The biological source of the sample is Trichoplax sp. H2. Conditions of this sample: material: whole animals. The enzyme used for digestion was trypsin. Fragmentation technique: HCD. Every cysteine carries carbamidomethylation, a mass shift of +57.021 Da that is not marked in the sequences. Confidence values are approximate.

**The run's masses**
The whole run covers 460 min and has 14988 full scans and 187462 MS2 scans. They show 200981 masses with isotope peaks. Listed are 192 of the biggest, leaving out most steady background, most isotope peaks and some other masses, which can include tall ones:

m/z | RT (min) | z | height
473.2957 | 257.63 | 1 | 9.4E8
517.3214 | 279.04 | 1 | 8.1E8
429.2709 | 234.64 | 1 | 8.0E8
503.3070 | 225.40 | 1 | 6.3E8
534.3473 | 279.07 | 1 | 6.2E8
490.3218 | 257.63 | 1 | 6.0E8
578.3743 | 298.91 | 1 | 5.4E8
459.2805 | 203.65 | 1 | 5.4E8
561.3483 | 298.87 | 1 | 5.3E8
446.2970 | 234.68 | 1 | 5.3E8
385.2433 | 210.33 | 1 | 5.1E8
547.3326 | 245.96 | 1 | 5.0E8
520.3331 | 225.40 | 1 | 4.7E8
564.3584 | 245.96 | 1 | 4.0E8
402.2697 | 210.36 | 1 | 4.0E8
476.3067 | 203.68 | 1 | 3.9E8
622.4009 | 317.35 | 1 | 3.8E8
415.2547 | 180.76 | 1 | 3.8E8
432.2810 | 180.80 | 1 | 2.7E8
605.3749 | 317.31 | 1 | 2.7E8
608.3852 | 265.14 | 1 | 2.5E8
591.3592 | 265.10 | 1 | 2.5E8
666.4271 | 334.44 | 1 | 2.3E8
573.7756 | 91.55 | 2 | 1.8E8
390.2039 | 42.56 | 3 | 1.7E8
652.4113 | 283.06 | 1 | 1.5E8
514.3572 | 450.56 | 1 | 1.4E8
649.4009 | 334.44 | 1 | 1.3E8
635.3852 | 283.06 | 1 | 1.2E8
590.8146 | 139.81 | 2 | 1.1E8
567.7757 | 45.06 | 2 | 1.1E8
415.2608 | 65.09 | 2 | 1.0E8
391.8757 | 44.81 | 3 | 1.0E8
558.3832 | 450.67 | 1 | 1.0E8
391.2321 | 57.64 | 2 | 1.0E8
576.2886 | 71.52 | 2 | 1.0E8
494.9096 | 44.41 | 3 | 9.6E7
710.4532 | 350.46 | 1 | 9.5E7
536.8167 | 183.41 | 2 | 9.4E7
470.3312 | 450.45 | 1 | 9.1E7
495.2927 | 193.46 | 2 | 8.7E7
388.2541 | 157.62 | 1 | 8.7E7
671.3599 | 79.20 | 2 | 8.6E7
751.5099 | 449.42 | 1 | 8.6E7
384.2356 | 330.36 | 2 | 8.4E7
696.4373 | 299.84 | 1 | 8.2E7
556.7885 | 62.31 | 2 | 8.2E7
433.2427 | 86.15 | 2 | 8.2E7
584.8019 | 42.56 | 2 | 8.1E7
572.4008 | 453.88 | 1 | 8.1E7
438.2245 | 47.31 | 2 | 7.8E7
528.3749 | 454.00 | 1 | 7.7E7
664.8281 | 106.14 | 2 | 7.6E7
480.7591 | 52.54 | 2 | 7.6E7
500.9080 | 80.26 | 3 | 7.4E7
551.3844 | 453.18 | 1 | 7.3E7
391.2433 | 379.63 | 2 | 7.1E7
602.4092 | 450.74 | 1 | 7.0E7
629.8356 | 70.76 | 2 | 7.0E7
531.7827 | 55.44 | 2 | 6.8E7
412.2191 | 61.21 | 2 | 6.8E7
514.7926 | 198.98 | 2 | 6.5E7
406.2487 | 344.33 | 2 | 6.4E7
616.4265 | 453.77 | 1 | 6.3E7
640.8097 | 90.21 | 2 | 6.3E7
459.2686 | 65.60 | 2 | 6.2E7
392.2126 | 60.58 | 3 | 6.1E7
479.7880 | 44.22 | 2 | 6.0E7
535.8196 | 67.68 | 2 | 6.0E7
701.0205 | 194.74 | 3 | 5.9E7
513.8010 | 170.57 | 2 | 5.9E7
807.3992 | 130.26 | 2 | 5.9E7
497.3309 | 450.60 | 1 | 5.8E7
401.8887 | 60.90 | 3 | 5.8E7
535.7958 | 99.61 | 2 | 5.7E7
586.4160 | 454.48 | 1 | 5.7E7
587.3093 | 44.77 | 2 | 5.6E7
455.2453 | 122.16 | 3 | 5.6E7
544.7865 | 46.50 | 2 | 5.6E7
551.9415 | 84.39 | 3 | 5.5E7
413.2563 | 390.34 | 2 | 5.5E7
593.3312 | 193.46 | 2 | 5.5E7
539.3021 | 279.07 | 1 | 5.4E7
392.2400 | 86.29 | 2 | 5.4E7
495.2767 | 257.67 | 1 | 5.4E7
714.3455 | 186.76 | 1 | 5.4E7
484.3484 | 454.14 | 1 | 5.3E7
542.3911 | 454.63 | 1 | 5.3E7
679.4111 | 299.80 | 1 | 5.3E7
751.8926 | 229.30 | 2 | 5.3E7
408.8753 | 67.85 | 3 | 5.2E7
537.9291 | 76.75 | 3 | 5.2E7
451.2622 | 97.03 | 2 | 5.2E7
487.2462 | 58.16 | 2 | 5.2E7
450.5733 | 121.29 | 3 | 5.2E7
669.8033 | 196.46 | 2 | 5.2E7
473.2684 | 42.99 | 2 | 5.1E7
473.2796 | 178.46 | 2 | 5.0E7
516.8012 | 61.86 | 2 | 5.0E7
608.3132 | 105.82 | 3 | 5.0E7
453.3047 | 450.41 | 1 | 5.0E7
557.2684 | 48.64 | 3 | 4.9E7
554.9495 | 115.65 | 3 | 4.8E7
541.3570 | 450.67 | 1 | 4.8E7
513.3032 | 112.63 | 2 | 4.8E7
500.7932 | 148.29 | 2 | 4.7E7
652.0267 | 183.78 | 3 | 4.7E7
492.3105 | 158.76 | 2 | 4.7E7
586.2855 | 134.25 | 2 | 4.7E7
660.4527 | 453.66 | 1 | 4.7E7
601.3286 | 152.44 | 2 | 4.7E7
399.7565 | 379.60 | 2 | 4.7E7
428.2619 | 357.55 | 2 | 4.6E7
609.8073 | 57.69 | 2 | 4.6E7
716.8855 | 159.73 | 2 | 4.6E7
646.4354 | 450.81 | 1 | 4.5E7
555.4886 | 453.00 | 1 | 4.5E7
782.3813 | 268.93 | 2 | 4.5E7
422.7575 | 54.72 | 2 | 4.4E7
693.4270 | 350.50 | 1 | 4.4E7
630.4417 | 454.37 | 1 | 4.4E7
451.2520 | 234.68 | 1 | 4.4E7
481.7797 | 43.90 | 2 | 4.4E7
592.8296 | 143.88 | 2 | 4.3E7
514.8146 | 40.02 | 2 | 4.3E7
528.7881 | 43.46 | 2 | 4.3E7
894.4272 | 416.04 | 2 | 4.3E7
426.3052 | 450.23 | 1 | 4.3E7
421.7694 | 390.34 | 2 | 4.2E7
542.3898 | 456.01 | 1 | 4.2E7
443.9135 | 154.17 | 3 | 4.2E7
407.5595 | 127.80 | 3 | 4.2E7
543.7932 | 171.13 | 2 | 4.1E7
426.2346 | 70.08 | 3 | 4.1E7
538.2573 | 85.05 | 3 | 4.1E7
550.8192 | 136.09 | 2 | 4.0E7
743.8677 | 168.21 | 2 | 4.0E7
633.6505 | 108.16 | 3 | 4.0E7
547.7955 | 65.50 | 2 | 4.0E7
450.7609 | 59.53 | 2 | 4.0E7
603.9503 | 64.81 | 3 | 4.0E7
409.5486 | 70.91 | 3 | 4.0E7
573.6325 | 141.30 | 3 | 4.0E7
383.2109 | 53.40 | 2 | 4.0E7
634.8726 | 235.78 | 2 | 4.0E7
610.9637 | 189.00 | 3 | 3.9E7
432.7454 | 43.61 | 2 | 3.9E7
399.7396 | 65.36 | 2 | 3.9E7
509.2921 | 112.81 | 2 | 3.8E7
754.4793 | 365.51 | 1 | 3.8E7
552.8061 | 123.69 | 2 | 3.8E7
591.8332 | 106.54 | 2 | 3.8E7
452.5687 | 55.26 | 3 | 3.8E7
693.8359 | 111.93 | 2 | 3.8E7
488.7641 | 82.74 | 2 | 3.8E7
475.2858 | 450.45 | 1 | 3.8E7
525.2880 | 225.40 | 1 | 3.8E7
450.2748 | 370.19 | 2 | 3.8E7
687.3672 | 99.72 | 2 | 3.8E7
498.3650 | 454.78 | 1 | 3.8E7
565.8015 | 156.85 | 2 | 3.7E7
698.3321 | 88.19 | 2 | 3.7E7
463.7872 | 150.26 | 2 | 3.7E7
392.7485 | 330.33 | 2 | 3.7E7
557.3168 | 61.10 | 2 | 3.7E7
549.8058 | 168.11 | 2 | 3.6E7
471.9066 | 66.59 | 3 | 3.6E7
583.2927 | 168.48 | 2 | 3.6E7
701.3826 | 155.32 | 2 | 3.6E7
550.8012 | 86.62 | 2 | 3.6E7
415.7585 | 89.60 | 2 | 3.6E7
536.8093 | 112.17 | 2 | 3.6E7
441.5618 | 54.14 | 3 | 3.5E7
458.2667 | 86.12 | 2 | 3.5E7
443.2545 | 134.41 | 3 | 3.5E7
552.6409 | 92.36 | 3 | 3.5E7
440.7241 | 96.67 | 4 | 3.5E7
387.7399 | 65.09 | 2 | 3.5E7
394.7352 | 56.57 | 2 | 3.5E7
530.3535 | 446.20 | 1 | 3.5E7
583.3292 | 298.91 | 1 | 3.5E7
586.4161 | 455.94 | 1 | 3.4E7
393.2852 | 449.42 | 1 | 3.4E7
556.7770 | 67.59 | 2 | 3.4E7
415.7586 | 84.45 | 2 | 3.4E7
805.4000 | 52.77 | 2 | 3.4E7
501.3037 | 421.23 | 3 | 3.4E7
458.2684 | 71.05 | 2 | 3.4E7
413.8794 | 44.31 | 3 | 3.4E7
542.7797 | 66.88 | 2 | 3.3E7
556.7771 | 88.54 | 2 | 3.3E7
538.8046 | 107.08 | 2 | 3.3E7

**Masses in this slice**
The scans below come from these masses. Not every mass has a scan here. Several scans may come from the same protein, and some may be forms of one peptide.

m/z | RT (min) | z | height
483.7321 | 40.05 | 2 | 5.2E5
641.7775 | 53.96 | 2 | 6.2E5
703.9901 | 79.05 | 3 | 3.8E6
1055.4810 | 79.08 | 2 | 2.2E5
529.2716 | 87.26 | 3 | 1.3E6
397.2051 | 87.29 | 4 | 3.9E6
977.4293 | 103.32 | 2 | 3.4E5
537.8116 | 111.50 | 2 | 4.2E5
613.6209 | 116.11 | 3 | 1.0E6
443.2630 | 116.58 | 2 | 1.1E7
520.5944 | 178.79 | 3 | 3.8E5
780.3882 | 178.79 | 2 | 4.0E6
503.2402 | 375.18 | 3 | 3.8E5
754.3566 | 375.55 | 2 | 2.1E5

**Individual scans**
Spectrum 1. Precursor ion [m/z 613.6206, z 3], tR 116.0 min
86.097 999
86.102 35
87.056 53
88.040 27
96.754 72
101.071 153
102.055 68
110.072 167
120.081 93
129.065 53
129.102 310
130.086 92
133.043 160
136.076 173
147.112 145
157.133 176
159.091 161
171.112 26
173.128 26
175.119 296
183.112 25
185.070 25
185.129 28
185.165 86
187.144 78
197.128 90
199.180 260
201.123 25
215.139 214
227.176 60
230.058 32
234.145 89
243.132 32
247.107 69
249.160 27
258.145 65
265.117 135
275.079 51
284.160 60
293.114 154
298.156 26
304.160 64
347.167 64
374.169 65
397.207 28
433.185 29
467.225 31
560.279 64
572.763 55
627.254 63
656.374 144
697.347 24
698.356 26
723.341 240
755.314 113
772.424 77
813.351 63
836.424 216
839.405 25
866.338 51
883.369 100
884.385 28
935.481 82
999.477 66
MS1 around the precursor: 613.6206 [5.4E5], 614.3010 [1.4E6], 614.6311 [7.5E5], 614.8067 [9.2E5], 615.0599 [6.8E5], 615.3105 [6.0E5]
Top hit: ELWKDQGVQQCYER
Estimated probability: 99%
Alternative assignments: none
Protein: Guanine nucleotide-binding protein G(s) subunit alpha (TRIADDRAFT_35829, B3RVD7, Trichoplax adhaerens)
Fragment annotation:
m/z 175.12: y1
m/z 304.16: y2
m/z 467.23: y3
m/z 627.25: y4
m/z 755.31: y5
m/z 883.37: y6
m/z 243.13: b2
m/z 866.34: y6-NH3
m/z 433.19: y6-H2O^2+
m/z 839.41: b7-H2O
m/z 102.06: a1
m/z 215.14: a2
m/z 86.10: imm L/I
m/z 88.04: imm D
m/z 101.07: imm Q
m/z 133.04: imm C(cam)
m/z 136.08: imm Y
m/z 159.09: imm W

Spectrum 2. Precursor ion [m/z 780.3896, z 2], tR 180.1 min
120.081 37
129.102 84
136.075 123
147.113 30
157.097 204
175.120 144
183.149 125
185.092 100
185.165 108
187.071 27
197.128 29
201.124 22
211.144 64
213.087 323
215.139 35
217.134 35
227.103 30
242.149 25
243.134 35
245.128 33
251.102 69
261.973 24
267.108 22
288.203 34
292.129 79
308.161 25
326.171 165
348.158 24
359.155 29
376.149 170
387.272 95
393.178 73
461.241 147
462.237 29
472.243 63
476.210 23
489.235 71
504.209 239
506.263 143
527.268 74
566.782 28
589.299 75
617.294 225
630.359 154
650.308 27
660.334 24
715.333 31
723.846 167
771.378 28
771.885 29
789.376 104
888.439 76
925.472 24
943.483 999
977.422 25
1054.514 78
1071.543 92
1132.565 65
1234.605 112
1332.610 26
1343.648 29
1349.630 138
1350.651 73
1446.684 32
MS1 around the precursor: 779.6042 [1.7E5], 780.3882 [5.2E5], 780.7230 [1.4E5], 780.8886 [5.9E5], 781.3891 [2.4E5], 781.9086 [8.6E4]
Top hit: LPDYQPTDQDVLR
Estimated probability: 99%
Alternative assignments: none
Protein: Guanine nucleotide-binding protein G(s) subunit alpha (TRIADDRAFT_35829, B3RVD7, Trichoplax adhaerens)
Fragment annotation:
m/z 175.12: y1
m/z 288.20: y2
m/z 387.27: y3
m/z 630.36: y5
m/z 943.48: y8
m/z 472.24: y8^2+
m/z 1071.54: y9
m/z 1234.61: y10
m/z 1349.63: y11
m/z 1446.68: y12
m/z 723.85: y12^2+
m/z 211.14: b2
m/z 326.17: b3
m/z 489.24: b4
m/z 617.29: b5
m/z 925.47: y8-H2O
m/z 1054.51: y9-NH3
m/z 527.27: y9-H2O^2+
m/z 1332.61: y11-NH3
m/z 715.33: y12-NH3^2+
m/z 308.16: b3-H2O
m/z 183.15: a2
m/z 461.24: a4
m/z 589.30: a5
m/z 771.38: precursor-H2O^2+
m/z 185.09: PD-CO internal
m/z 213.09: PD internal
m/z 292.13: YQ internal
m/z 376.15: PDY internal
m/z 504.21: PDYQ internal
m/z 136.08: imm Y
m/z 771.89: precursor-H2O^2+ iso1

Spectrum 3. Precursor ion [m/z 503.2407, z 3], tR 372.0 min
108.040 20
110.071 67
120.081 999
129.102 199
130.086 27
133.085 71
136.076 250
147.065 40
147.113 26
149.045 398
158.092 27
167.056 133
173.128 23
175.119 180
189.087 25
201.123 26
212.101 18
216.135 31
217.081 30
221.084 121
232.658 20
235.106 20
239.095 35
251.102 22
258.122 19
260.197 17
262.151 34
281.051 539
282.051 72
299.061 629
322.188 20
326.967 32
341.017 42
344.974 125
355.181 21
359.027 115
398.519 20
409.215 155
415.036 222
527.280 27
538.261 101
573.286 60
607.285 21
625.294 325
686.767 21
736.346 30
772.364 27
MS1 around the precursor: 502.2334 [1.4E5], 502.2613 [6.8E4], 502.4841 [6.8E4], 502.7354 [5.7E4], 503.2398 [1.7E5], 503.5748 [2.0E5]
Top hit: SKIEDYFSEFSR
Estimated probability: 99%
Alternative assignments: none
Protein: Guanine nucleotide-binding protein G(s) subunit alpha (TRIADDRAFT_35829, B3RVD7, Trichoplax adhaerens)
Fragment annotation:
m/z 175.12: y1
m/z 262.15: y2
m/z 409.22: y3
m/z 538.26: y4
m/z 625.29: y5
m/z 772.36: y6
m/z 216.14: b2
m/z 573.29: b5
m/z 736.35: b6
m/z 158.09: y1-NH3
m/z 607.29: y5-H2O
m/z 189.09: SE-CO internal
m/z 217.08: SE internal
m/z 235.11: FS internal
m/z 120.08: imm F
m/z 136.08: imm Y

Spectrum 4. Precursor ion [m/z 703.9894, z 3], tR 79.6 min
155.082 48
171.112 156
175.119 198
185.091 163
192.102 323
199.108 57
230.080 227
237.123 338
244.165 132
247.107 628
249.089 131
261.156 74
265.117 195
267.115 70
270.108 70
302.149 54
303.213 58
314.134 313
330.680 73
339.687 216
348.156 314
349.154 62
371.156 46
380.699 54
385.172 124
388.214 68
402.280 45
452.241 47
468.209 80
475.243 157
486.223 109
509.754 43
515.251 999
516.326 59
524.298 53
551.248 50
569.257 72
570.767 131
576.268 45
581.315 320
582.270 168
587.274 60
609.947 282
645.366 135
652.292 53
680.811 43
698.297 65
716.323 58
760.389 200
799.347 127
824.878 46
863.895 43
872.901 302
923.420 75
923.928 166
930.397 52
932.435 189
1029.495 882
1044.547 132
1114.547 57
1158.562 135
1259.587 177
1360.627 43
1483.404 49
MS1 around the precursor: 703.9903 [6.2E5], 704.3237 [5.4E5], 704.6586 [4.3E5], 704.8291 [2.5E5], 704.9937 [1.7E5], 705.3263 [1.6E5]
Top hit: YTTPTDATTEPGDDENVKR
Estimated probability: 99%
Alternative assignments: none
Protein: Guanine nucleotide-binding protein G(s) subunit alpha (TRIADDRAFT_35829, B3RVD7, Trichoplax adhaerens)
Fragment annotation:
m/z 175.12: y1
m/z 303.21: y2
m/z 402.28: y3
m/z 516.33: y4
m/z 645.37: y5
m/z 760.39: y6
m/z 380.70: y6^2+
m/z 932.44: y8
m/z 1029.50: y9
m/z 515.25: y9^2+
m/z 1259.59: y11
m/z 1360.63: y12
m/z 680.81: y12^2+
m/z 872.90: y16^2+
m/z 582.27: y16^3+
m/z 923.42: y17^2+
m/z 265.12: b2
m/z 570.77: y10-H2O^2+
m/z 863.90: y16-H2O^2+
m/z 247.11: b2-H2O
m/z 348.16: b3-H2O
m/z 237.12: a2
m/z 155.08: PG internal
m/z 171.11: TP-CO internal
m/z 199.11: TP internal
m/z 270.11: PGD internal
m/z 314.13: PTD internal
m/z 385.17: PTDA internal

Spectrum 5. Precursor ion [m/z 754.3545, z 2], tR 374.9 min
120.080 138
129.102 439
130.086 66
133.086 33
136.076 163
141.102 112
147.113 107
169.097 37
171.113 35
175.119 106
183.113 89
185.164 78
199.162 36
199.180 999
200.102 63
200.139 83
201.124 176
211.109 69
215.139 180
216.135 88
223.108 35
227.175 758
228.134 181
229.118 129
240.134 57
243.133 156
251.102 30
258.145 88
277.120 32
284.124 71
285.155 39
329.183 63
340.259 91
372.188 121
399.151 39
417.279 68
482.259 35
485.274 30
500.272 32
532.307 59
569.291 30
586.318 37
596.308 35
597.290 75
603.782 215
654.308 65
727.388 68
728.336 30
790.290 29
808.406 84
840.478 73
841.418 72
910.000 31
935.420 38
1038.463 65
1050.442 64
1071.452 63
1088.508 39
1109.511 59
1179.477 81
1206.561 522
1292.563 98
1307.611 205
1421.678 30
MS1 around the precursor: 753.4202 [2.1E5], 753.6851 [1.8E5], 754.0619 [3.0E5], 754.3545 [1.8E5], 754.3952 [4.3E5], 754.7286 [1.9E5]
Top hit: SKIEDYFSEFSR
Estimated probability: 85%
Alternative assignments: KSIEDYFSEFSR 5%
The peaks leave doubt about the order of one residue pair.
Protein: Guanine nucleotide-binding protein G(s) subunit alpha (TRIADDRAFT_35829, B3RVD7, Trichoplax adhaerens)
Fragment annotation (top candidate):
m/z 175.12: y1
m/z 935.42: y7
m/z 1050.44: y8
m/z 1179.48: y9
m/z 1292.56: y10
m/z 216.14: b2
m/z 120.08: imm F
m/z 136.08: imm Y
Probable second peptide in the scan: ILLESGLNITPADDFEDAAKK/3 at m/z 754.06, with y1 147.11, b2 227.18, b3 340.26, y4 417.28, y5 532.31, b8 840.48, y9 1038.46, y11 1206.56

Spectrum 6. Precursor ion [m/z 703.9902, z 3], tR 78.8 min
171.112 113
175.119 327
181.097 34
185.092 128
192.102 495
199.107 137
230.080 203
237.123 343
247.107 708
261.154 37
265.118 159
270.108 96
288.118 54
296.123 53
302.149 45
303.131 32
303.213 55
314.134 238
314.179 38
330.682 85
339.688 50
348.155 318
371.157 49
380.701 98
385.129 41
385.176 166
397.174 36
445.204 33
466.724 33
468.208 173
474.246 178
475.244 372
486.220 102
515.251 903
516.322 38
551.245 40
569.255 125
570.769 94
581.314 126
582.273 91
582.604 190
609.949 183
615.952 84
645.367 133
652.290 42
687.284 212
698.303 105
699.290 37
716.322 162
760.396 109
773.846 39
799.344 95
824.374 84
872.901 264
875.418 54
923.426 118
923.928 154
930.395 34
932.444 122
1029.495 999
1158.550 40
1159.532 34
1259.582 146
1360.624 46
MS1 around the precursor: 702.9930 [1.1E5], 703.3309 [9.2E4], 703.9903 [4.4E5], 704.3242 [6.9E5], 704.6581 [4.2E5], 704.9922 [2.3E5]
The same precursor as scan 4. Shared peaks include that scan's y8, y9, y9^2+, y11, y12, y16^2+, y16^3+ and y17^2+.
Top hit: YTTPTDATTEPGDDENVKR
Estimated probability: 99%
Alternative assignments: none
Protein: Guanine nucleotide-binding protein G(s) subunit alpha (TRIADDRAFT_35829, B3RVD7, Trichoplax adhaerens)
Fragment annotation:
m/z 175.12: y1
m/z 303.21: y2
m/z 516.32: y4
m/z 645.37: y5
m/z 760.40: y6
m/z 380.70: y6^2+
m/z 875.42: y7
m/z 932.44: y8
m/z 466.72: y8^2+
m/z 1029.50: y9
m/z 515.25: y9^2+
m/z 1259.58: y11
m/z 1360.62: y12
m/z 773.85: y14^2+
m/z 824.37: y15^2+
m/z 872.90: y16^2+
m/z 582.27: y16^3+
m/z 923.43: y17^2+
m/z 615.95: y17^3+
m/z 265.12: b2
m/z 314.18: y5-H2O^2+
m/z 570.77: y10-H2O^2+
m/z 247.11: b2-H2O
m/z 348.16: b3-H2O
m/z 445.20: b4-H2O
m/z 237.12: a2
m/z 171.11: TP-CO internal
m/z 181.10: TP-H2O internal
m/z 199.11: TP internal
m/z 270.11: PGD internal
m/z 288.12: TDA internal
m/z 296.12: PTD-H2O internal
m/z 314.13: PTD internal
m/z 486.22: PTDAT internal
m/z 582.60: y16^3+ iso1
m/z 923.93: y17^2+ iso1

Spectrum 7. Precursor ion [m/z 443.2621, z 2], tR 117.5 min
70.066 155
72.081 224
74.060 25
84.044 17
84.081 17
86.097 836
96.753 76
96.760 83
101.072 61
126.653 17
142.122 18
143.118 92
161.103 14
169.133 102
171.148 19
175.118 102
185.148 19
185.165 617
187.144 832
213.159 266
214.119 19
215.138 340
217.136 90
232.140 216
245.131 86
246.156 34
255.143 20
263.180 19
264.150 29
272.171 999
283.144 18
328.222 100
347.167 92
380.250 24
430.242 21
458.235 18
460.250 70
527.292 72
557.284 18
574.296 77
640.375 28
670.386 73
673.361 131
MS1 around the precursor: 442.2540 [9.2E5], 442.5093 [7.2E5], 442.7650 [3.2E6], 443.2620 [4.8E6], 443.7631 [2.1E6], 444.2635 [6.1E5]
Top hit: VLPDSKAR
Estimated probability: 15%
Alternative assignments: TLLVADPR with an M+1 precursor 10%
Different peptides fit this precursor.
Protein: TOG domain-containing protein (TRIADDRAFT_57070, B3S0J3, Trichoplax adhaerens), if the peptide is right
Fragment annotation (top candidate):
m/z 175.12: y1
m/z 246.16: y2
m/z 673.36: y6
m/z 213.16: b2
m/z 185.17: a2
m/z 70.07: imm P
m/z 72.08: imm V
m/z 84.08: imm K-NH3
m/z 86.10: imm L/I

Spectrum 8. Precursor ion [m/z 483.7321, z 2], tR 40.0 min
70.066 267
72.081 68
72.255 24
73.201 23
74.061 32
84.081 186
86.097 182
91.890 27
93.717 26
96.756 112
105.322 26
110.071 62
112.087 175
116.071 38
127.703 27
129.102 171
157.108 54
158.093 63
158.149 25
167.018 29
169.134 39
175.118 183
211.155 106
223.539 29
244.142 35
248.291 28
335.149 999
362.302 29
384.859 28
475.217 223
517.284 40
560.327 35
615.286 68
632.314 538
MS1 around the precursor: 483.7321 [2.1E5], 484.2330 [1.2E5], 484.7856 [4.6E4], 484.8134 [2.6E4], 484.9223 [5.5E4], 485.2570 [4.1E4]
Top hit: RVFNDCR
Estimated probability: 45%
Alternative assignments: none
Protein: Guanine nucleotide-binding protein G(s) subunit alpha (TRIADDRAFT_35829, B3RVD7, Trichoplax adhaerens), if the peptide is right
Fragment annotation:
m/z 175.12: y1
m/z 335.15: y2
m/z 517.28: b4
m/z 632.31: b5
m/z 157.11: y1-H2O
m/z 158.09: y1-NH3
m/z 615.29: b5-NH3
m/z 475.22: precursor-NH3^2+
m/z 72.08: imm V
m/z 112.09: imm R-NH3

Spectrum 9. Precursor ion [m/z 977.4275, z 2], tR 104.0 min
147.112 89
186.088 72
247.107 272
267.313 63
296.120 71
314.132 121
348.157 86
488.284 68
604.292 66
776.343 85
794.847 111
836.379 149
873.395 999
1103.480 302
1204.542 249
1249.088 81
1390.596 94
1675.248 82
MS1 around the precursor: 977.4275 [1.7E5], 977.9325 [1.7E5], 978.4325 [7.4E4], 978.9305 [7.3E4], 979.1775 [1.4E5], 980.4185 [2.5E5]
Relative to scan 4, this peptide measures about 156.11 Da lighter. Shifted by that mass: scan 4's y2 to 147.11 (y1 here), y6 to 604.29 (y5 here), y8 to 776.34 (y7 here), y9 to 873.40 (y8 here), y11 to 1103.48 (y10 here).
Top hit: YTTPTDATTEPGDDENVK
Estimated probability: 90%
Alternative assignments: none
Protein: Guanine nucleotide-binding protein G(s) subunit alpha (TRIADDRAFT_35829, B3RVD7, Trichoplax adhaerens)
Fragment annotation:
m/z 147.11: y1
m/z 604.29: y5
m/z 776.34: y7
m/z 873.40: y8
m/z 1103.48: y10
m/z 1204.54: y11
m/z 1390.60: y13
m/z 794.85: y15^2+
m/z 836.38: y16-H2O^2+
m/z 247.11: b2-H2O
m/z 348.16: b3-H2O
m/z 314.13: PTD internal

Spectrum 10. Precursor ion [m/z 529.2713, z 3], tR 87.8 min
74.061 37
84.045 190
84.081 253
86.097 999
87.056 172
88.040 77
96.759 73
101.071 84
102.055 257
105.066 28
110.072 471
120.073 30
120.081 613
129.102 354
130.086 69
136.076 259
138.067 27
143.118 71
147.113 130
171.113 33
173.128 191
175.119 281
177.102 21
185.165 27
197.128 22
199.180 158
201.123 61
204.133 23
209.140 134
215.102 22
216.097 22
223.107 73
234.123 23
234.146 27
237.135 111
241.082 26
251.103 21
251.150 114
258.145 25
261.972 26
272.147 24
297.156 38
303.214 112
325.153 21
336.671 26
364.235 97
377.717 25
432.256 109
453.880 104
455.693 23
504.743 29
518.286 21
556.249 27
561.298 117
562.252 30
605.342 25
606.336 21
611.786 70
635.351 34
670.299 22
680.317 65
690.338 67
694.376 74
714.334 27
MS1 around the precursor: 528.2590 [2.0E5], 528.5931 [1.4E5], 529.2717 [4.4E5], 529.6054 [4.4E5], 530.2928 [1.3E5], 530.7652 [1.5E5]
Top hit: ILHVDGFNEEEKR
Estimated probability: 99%
Alternative assignments: none
Protein: Guanine nucleotide-binding protein G(s) subunit alpha (TRIADDRAFT_35829, B3RVD7, Trichoplax adhaerens)
Fragment annotation:
m/z 175.12: y1
m/z 303.21: y2
m/z 432.26: y3
m/z 561.30: y4
m/z 690.34: y5
m/z 504.74: y8^2+
m/z 562.25: y9^2+
m/z 611.79: y10^2+
m/z 680.32: y11^2+
m/z 453.88: y11^3+
m/z 364.24: b3
m/z 635.35: b6
m/z 272.15: y4-H2O^2+
m/z 336.67: y5-H2O^2+
m/z 199.18: a2
m/z 209.14: HV-CO internal
m/z 215.10: VD internal
m/z 237.14: HV internal
m/z 251.15: LH internal
m/z 258.15: EK internal
m/z 84.05: imm E-H2O
m/z 84.08: imm K-NH3
m/z 86.10: imm L/I
m/z 87.06: imm N
m/z 88.04: imm D
m/z 102.06: imm E
m/z 110.07: imm H
m/z 120.08: imm F

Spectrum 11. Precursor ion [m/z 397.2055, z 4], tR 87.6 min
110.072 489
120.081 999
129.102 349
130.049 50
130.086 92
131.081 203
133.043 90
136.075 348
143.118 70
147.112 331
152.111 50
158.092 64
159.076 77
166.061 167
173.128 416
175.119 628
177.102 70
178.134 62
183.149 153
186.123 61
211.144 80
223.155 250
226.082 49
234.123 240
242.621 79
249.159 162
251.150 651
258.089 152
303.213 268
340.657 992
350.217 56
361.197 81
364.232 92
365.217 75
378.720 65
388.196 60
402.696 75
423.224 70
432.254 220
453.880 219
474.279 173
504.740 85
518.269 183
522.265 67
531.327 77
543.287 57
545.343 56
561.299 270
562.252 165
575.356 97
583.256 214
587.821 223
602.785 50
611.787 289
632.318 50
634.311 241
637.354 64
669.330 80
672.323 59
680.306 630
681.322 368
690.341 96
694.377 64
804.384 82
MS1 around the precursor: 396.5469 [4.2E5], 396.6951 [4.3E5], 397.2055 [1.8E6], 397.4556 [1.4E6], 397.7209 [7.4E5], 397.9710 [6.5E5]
The same neutral mass as scan 10, in a different charge state and at about the same time. Recurring here: that scan's y2, y3, y4, y5, y8^2+, y9^2+, y10^2+ and y11^3+.
Top hit: ILHVDGFNEEEKR
Estimated probability: 99%
Alternative assignments: none
Protein: Guanine nucleotide-binding protein G(s) subunit alpha (TRIADDRAFT_35829, B3RVD7, Trichoplax adhaerens)
Fragment annotation:
m/z 175.12: y1
m/z 303.21: y2
m/z 152.11: y2^2+
m/z 432.25: y3
m/z 561.30: y4
m/z 690.34: y5
m/z 804.38: y6
m/z 402.70: y6^2+
m/z 504.74: y8^2+
m/z 562.25: y9^2+
m/z 611.79: y10^2+
m/z 453.88: y11^3+
m/z 364.23: b3
m/z 158.09: y1-NH3
m/z 543.29: y4-H2O
m/z 672.32: y5-H2O
m/z 602.79: y10-H2O^2+
m/z 350.22: LHV internal
m/z 110.07: imm H
m/z 120.08: imm F

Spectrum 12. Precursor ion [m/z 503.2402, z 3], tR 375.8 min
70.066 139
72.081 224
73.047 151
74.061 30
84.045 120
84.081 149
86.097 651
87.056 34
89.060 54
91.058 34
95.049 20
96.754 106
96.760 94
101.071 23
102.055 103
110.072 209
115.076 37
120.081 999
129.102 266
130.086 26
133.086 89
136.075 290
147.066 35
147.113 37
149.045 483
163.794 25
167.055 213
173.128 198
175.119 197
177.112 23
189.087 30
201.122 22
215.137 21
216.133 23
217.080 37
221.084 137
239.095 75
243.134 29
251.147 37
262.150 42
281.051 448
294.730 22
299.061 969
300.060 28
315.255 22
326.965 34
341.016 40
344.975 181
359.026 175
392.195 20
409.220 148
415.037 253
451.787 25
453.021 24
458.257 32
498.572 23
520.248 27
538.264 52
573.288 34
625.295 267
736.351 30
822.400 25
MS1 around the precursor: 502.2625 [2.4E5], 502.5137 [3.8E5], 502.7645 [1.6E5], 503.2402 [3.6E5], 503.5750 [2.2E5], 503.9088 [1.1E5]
Same precursor as scan 3, but 4 min later. The peaks in common include that scan's b2, b5, b6, y1, y2, y3, y4 and y5.
Top hit: SKIEDYFSEFSR
Estimated probability: 99%
Alternative assignments: none
Protein: Guanine nucleotide-binding protein G(s) subunit alpha (TRIADDRAFT_35829, B3RVD7, Trichoplax adhaerens)
Fragment annotation:
m/z 175.12: y1
m/z 262.15: y2
m/z 409.22: y3
m/z 538.26: y4
m/z 625.30: y5
m/z 216.13: b2
m/z 458.26: b4
m/z 573.29: b5
m/z 736.35: b6
m/z 392.20: y3-NH3
m/z 520.25: y4-H2O
m/z 84.05: imm E-H2O
m/z 84.08: imm K-NH3
m/z 86.10: imm L/I
m/z 102.06: imm E
m/z 120.08: imm F
m/z 136.08: imm Y

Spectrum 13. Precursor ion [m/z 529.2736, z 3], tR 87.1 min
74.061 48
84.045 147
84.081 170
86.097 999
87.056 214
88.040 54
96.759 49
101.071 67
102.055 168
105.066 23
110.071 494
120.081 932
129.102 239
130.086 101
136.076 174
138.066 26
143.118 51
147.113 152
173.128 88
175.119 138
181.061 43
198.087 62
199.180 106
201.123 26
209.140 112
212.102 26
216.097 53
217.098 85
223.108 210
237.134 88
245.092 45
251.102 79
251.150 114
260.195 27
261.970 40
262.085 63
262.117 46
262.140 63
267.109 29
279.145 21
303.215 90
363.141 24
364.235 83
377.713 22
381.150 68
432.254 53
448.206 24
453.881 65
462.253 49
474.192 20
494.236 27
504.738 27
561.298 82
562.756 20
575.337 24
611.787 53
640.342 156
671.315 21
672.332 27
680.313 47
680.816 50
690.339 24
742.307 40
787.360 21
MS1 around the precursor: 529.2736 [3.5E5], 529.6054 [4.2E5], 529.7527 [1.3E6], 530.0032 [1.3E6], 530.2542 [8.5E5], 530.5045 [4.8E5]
Same neutral mass as scan 11, at another charge and at about the same time. Shared peaks include scan 11's y1, y2, y3, y4, y5, y8^2+, y10^2+ and y11^3+.
Top hit: ILHVDGFNEEEKR
Estimated probability: 90%
Alternative assignments: none
Protein: Guanine nucleotide-binding protein G(s) subunit alpha (TRIADDRAFT_35829, B3RVD7, Trichoplax adhaerens)
Fragment annotation:
m/z 175.12: y1
m/z 303.22: y2
m/z 432.25: y3
m/z 561.30: y4
m/z 690.34: y5
m/z 504.74: y8^2+
m/z 611.79: y10^2+
m/z 680.31: y11^2+
m/z 453.88: y11^3+
m/z 364.24: b3
m/z 672.33: y5-H2O
m/z 787.36: y6-NH3
m/z 671.32: y11-H2O^2+
m/z 199.18: a2
m/z 209.14: HV-CO internal
m/z 237.13: HV internal
m/z 251.15: LH internal
m/z 262.12: FN internal
m/z 84.05: imm E-H2O
m/z 84.08: imm K-NH3
m/z 86.10: imm L/I
m/z 87.06: imm N
m/z 88.04: imm D
m/z 102.06: imm E
m/z 110.07: imm H
m/z 120.08: imm F
m/z 680.82: y11^2+ iso1

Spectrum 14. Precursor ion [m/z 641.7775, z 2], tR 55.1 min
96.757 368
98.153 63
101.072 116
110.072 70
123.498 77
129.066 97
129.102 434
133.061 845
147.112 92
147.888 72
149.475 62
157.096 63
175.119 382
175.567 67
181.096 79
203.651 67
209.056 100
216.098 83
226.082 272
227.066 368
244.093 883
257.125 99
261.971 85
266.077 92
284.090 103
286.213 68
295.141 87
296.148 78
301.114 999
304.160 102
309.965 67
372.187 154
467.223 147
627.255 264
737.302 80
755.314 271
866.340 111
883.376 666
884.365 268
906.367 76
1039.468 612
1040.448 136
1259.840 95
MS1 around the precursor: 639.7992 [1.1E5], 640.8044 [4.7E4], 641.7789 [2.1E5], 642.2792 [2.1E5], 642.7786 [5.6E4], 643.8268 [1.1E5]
Compared with scan 1, this peptide measures about 556.30 Da lighter. Shared peaks include scan 1's y1, y2, y3, y4, y5 and y6.
Top hit: DQGVQQCYER
Estimated probability: 99%
Alternative assignments: none
Protein: Guanine nucleotide-binding protein G(s) subunit alpha (TRIADDRAFT_35829, B3RVD7, Trichoplax adhaerens)
Fragment annotation:
m/z 175.12: y1
m/z 304.16: y2
m/z 467.22: y3
m/z 627.26: y4
m/z 755.31: y5
m/z 883.38: y6
m/z 1039.47: y8
m/z 244.09: b2
m/z 301.11: b3
m/z 737.30: y5-H2O
m/z 866.34: y6-NH3
m/z 226.08: b2-H2O
m/z 227.07: b2-NH3
m/z 284.09: b3-NH3
m/z 216.10: a2
m/z 129.10: GV-CO internal
m/z 157.10: GV internal
m/z 257.13: QQ internal
m/z 101.07: imm Q

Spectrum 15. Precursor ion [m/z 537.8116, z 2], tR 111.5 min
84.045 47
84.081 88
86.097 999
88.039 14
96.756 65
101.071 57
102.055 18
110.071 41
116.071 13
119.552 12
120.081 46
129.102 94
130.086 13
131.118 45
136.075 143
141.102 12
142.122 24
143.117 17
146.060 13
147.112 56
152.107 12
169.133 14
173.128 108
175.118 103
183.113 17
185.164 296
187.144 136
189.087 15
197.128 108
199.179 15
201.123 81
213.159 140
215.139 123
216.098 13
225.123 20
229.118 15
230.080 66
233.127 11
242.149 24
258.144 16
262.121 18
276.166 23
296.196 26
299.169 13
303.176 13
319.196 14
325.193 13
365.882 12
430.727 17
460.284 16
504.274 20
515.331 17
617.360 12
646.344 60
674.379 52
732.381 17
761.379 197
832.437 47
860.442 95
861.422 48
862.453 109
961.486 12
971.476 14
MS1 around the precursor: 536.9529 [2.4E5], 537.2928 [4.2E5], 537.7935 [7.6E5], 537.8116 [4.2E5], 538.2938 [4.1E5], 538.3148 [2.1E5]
Top hit: VLTSGIVETR
Estimated probability: 99%
Alternative assignments: none
Protein: Guanine nucleotide-binding protein G(s) subunit alpha (TRIADDRAFT_35829, B3RVD7, Trichoplax adhaerens)
Fragment annotation:
m/z 175.12: y1
m/z 276.17: y2
m/z 504.27: y4
m/z 617.36: y5
m/z 674.38: y6
m/z 862.45: y8
m/z 213.16: b2
m/z 296.20: b3-H2O
m/z 185.16: a2
m/z 187.14: LT-CO internal
m/z 189.09: TS internal
m/z 197.13: LT-H2O internal
m/z 201.12: VE-CO internal
m/z 215.14: LT internal
m/z 229.12: VE internal
m/z 258.14: SGI internal
m/z 84.05: imm E-H2O
m/z 86.10: imm L/I
m/z 102.06: imm E

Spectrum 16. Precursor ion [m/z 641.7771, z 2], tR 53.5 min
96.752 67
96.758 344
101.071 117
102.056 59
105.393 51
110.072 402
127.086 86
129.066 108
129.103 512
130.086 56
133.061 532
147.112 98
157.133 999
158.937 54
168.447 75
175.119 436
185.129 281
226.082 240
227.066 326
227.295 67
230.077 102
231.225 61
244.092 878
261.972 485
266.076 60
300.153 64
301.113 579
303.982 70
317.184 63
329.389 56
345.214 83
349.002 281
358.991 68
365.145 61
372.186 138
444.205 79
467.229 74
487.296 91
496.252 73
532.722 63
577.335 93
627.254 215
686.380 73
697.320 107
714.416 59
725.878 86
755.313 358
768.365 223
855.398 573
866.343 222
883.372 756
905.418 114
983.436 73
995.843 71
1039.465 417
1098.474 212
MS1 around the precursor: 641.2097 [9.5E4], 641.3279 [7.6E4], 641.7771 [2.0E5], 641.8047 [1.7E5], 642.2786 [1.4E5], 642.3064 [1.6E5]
The same precursor as scan 14, but 2 min earlier. Shared peaks include that scan's b2, b3, y1, y3, y4, y5, y6 and y8.
Top hit: DQGVQQCYER
Estimated probability: 99%
Alternative assignments: none
Protein: Guanine nucleotide-binding protein G(s) subunit alpha (TRIADDRAFT_35829, B3RVD7, Trichoplax adhaerens)
Fragment annotation:
m/z 175.12: y1
m/z 467.23: y3
m/z 627.25: y4
m/z 755.31: y5
m/z 883.37: y6
m/z 1039.47: y8
m/z 244.09: b2
m/z 301.11: b3
m/z 866.34: y6-NH3
m/z 226.08: b2-H2O
m/z 227.07: b2-NH3
m/z 101.07: imm Q
m/z 102.06: imm E
Probable second peptide in the scan: AIDQSANSASYR/2 at m/z 641.80, with b2 185.13, b3 300.15, y4 496.25, y7 768.37, y8 855.40, y10 1098.47

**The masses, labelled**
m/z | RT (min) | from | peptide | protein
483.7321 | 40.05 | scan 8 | RVFNDCR (only a guess) | Guanine nucleotide-binding protein G(s) subunit alpha (B3RVD7), if the peptide is right
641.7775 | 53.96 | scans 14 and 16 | DQGVQQCYER | Guanine nucleotide-binding protein G(s) subunit alpha (B3RVD7)
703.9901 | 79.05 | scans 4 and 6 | YTTPTDATTEPGDDENVKR | Guanine nucleotide-binding protein G(s) subunit alpha (B3RVD7)
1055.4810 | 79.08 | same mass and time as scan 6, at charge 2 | YTTPTDATTEPGDDENVKR | Guanine nucleotide-binding protein G(s) subunit alpha (B3RVD7)
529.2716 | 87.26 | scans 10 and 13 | ILHVDGFNEEEKR | Guanine nucleotide-binding protein G(s) subunit alpha (B3RVD7)
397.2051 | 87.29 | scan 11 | ILHVDGFNEEEKR | Guanine nucleotide-binding protein G(s) subunit alpha (B3RVD7)
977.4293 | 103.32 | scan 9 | YTTPTDATTEPGDDENVK | Guanine nucleotide-binding protein G(s) subunit alpha (B3RVD7)
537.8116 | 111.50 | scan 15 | VLTSGIVETR | Guanine nucleotide-binding protein G(s) subunit alpha (B3RVD7)
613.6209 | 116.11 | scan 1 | ELWKDQGVQQCYER | Guanine nucleotide-binding protein G(s) subunit alpha (B3RVD7)
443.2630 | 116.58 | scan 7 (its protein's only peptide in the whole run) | VLPDSKAR (only a guess) | TOG domain-containing protein (B3S0J3), if the peptide is right (rests on one peptide)
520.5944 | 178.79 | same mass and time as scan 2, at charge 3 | LPDYQPTDQDVLR | Guanine nucleotide-binding protein G(s) subunit alpha (B3RVD7)
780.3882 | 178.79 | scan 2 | LPDYQPTDQDVLR | Guanine nucleotide-binding protein G(s) subunit alpha (B3RVD7)
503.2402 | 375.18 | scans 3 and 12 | SKIEDYFSEFSR | Guanine nucleotide-binding protein G(s) subunit alpha (B3RVD7)
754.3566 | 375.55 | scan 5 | SKIEDYFSEFSR | Guanine nucleotide-binding protein G(s) subunit alpha (B3RVD7)

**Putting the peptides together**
- Scans 1, 2, 3, 4, 5, 6, 9, 10, 11, 12, 13, 14, 15 and 16: 8 peptides of Guanine nucleotide-binding protein G(s) subunit alpha (TRIADDRAFT_35829, B3RVD7, Trichoplax adhaerens). These scans cover residues 57-69, 132-145, 167-179, 182-191 and 286-316 of its 374 residues. Scan 8 may belong here too.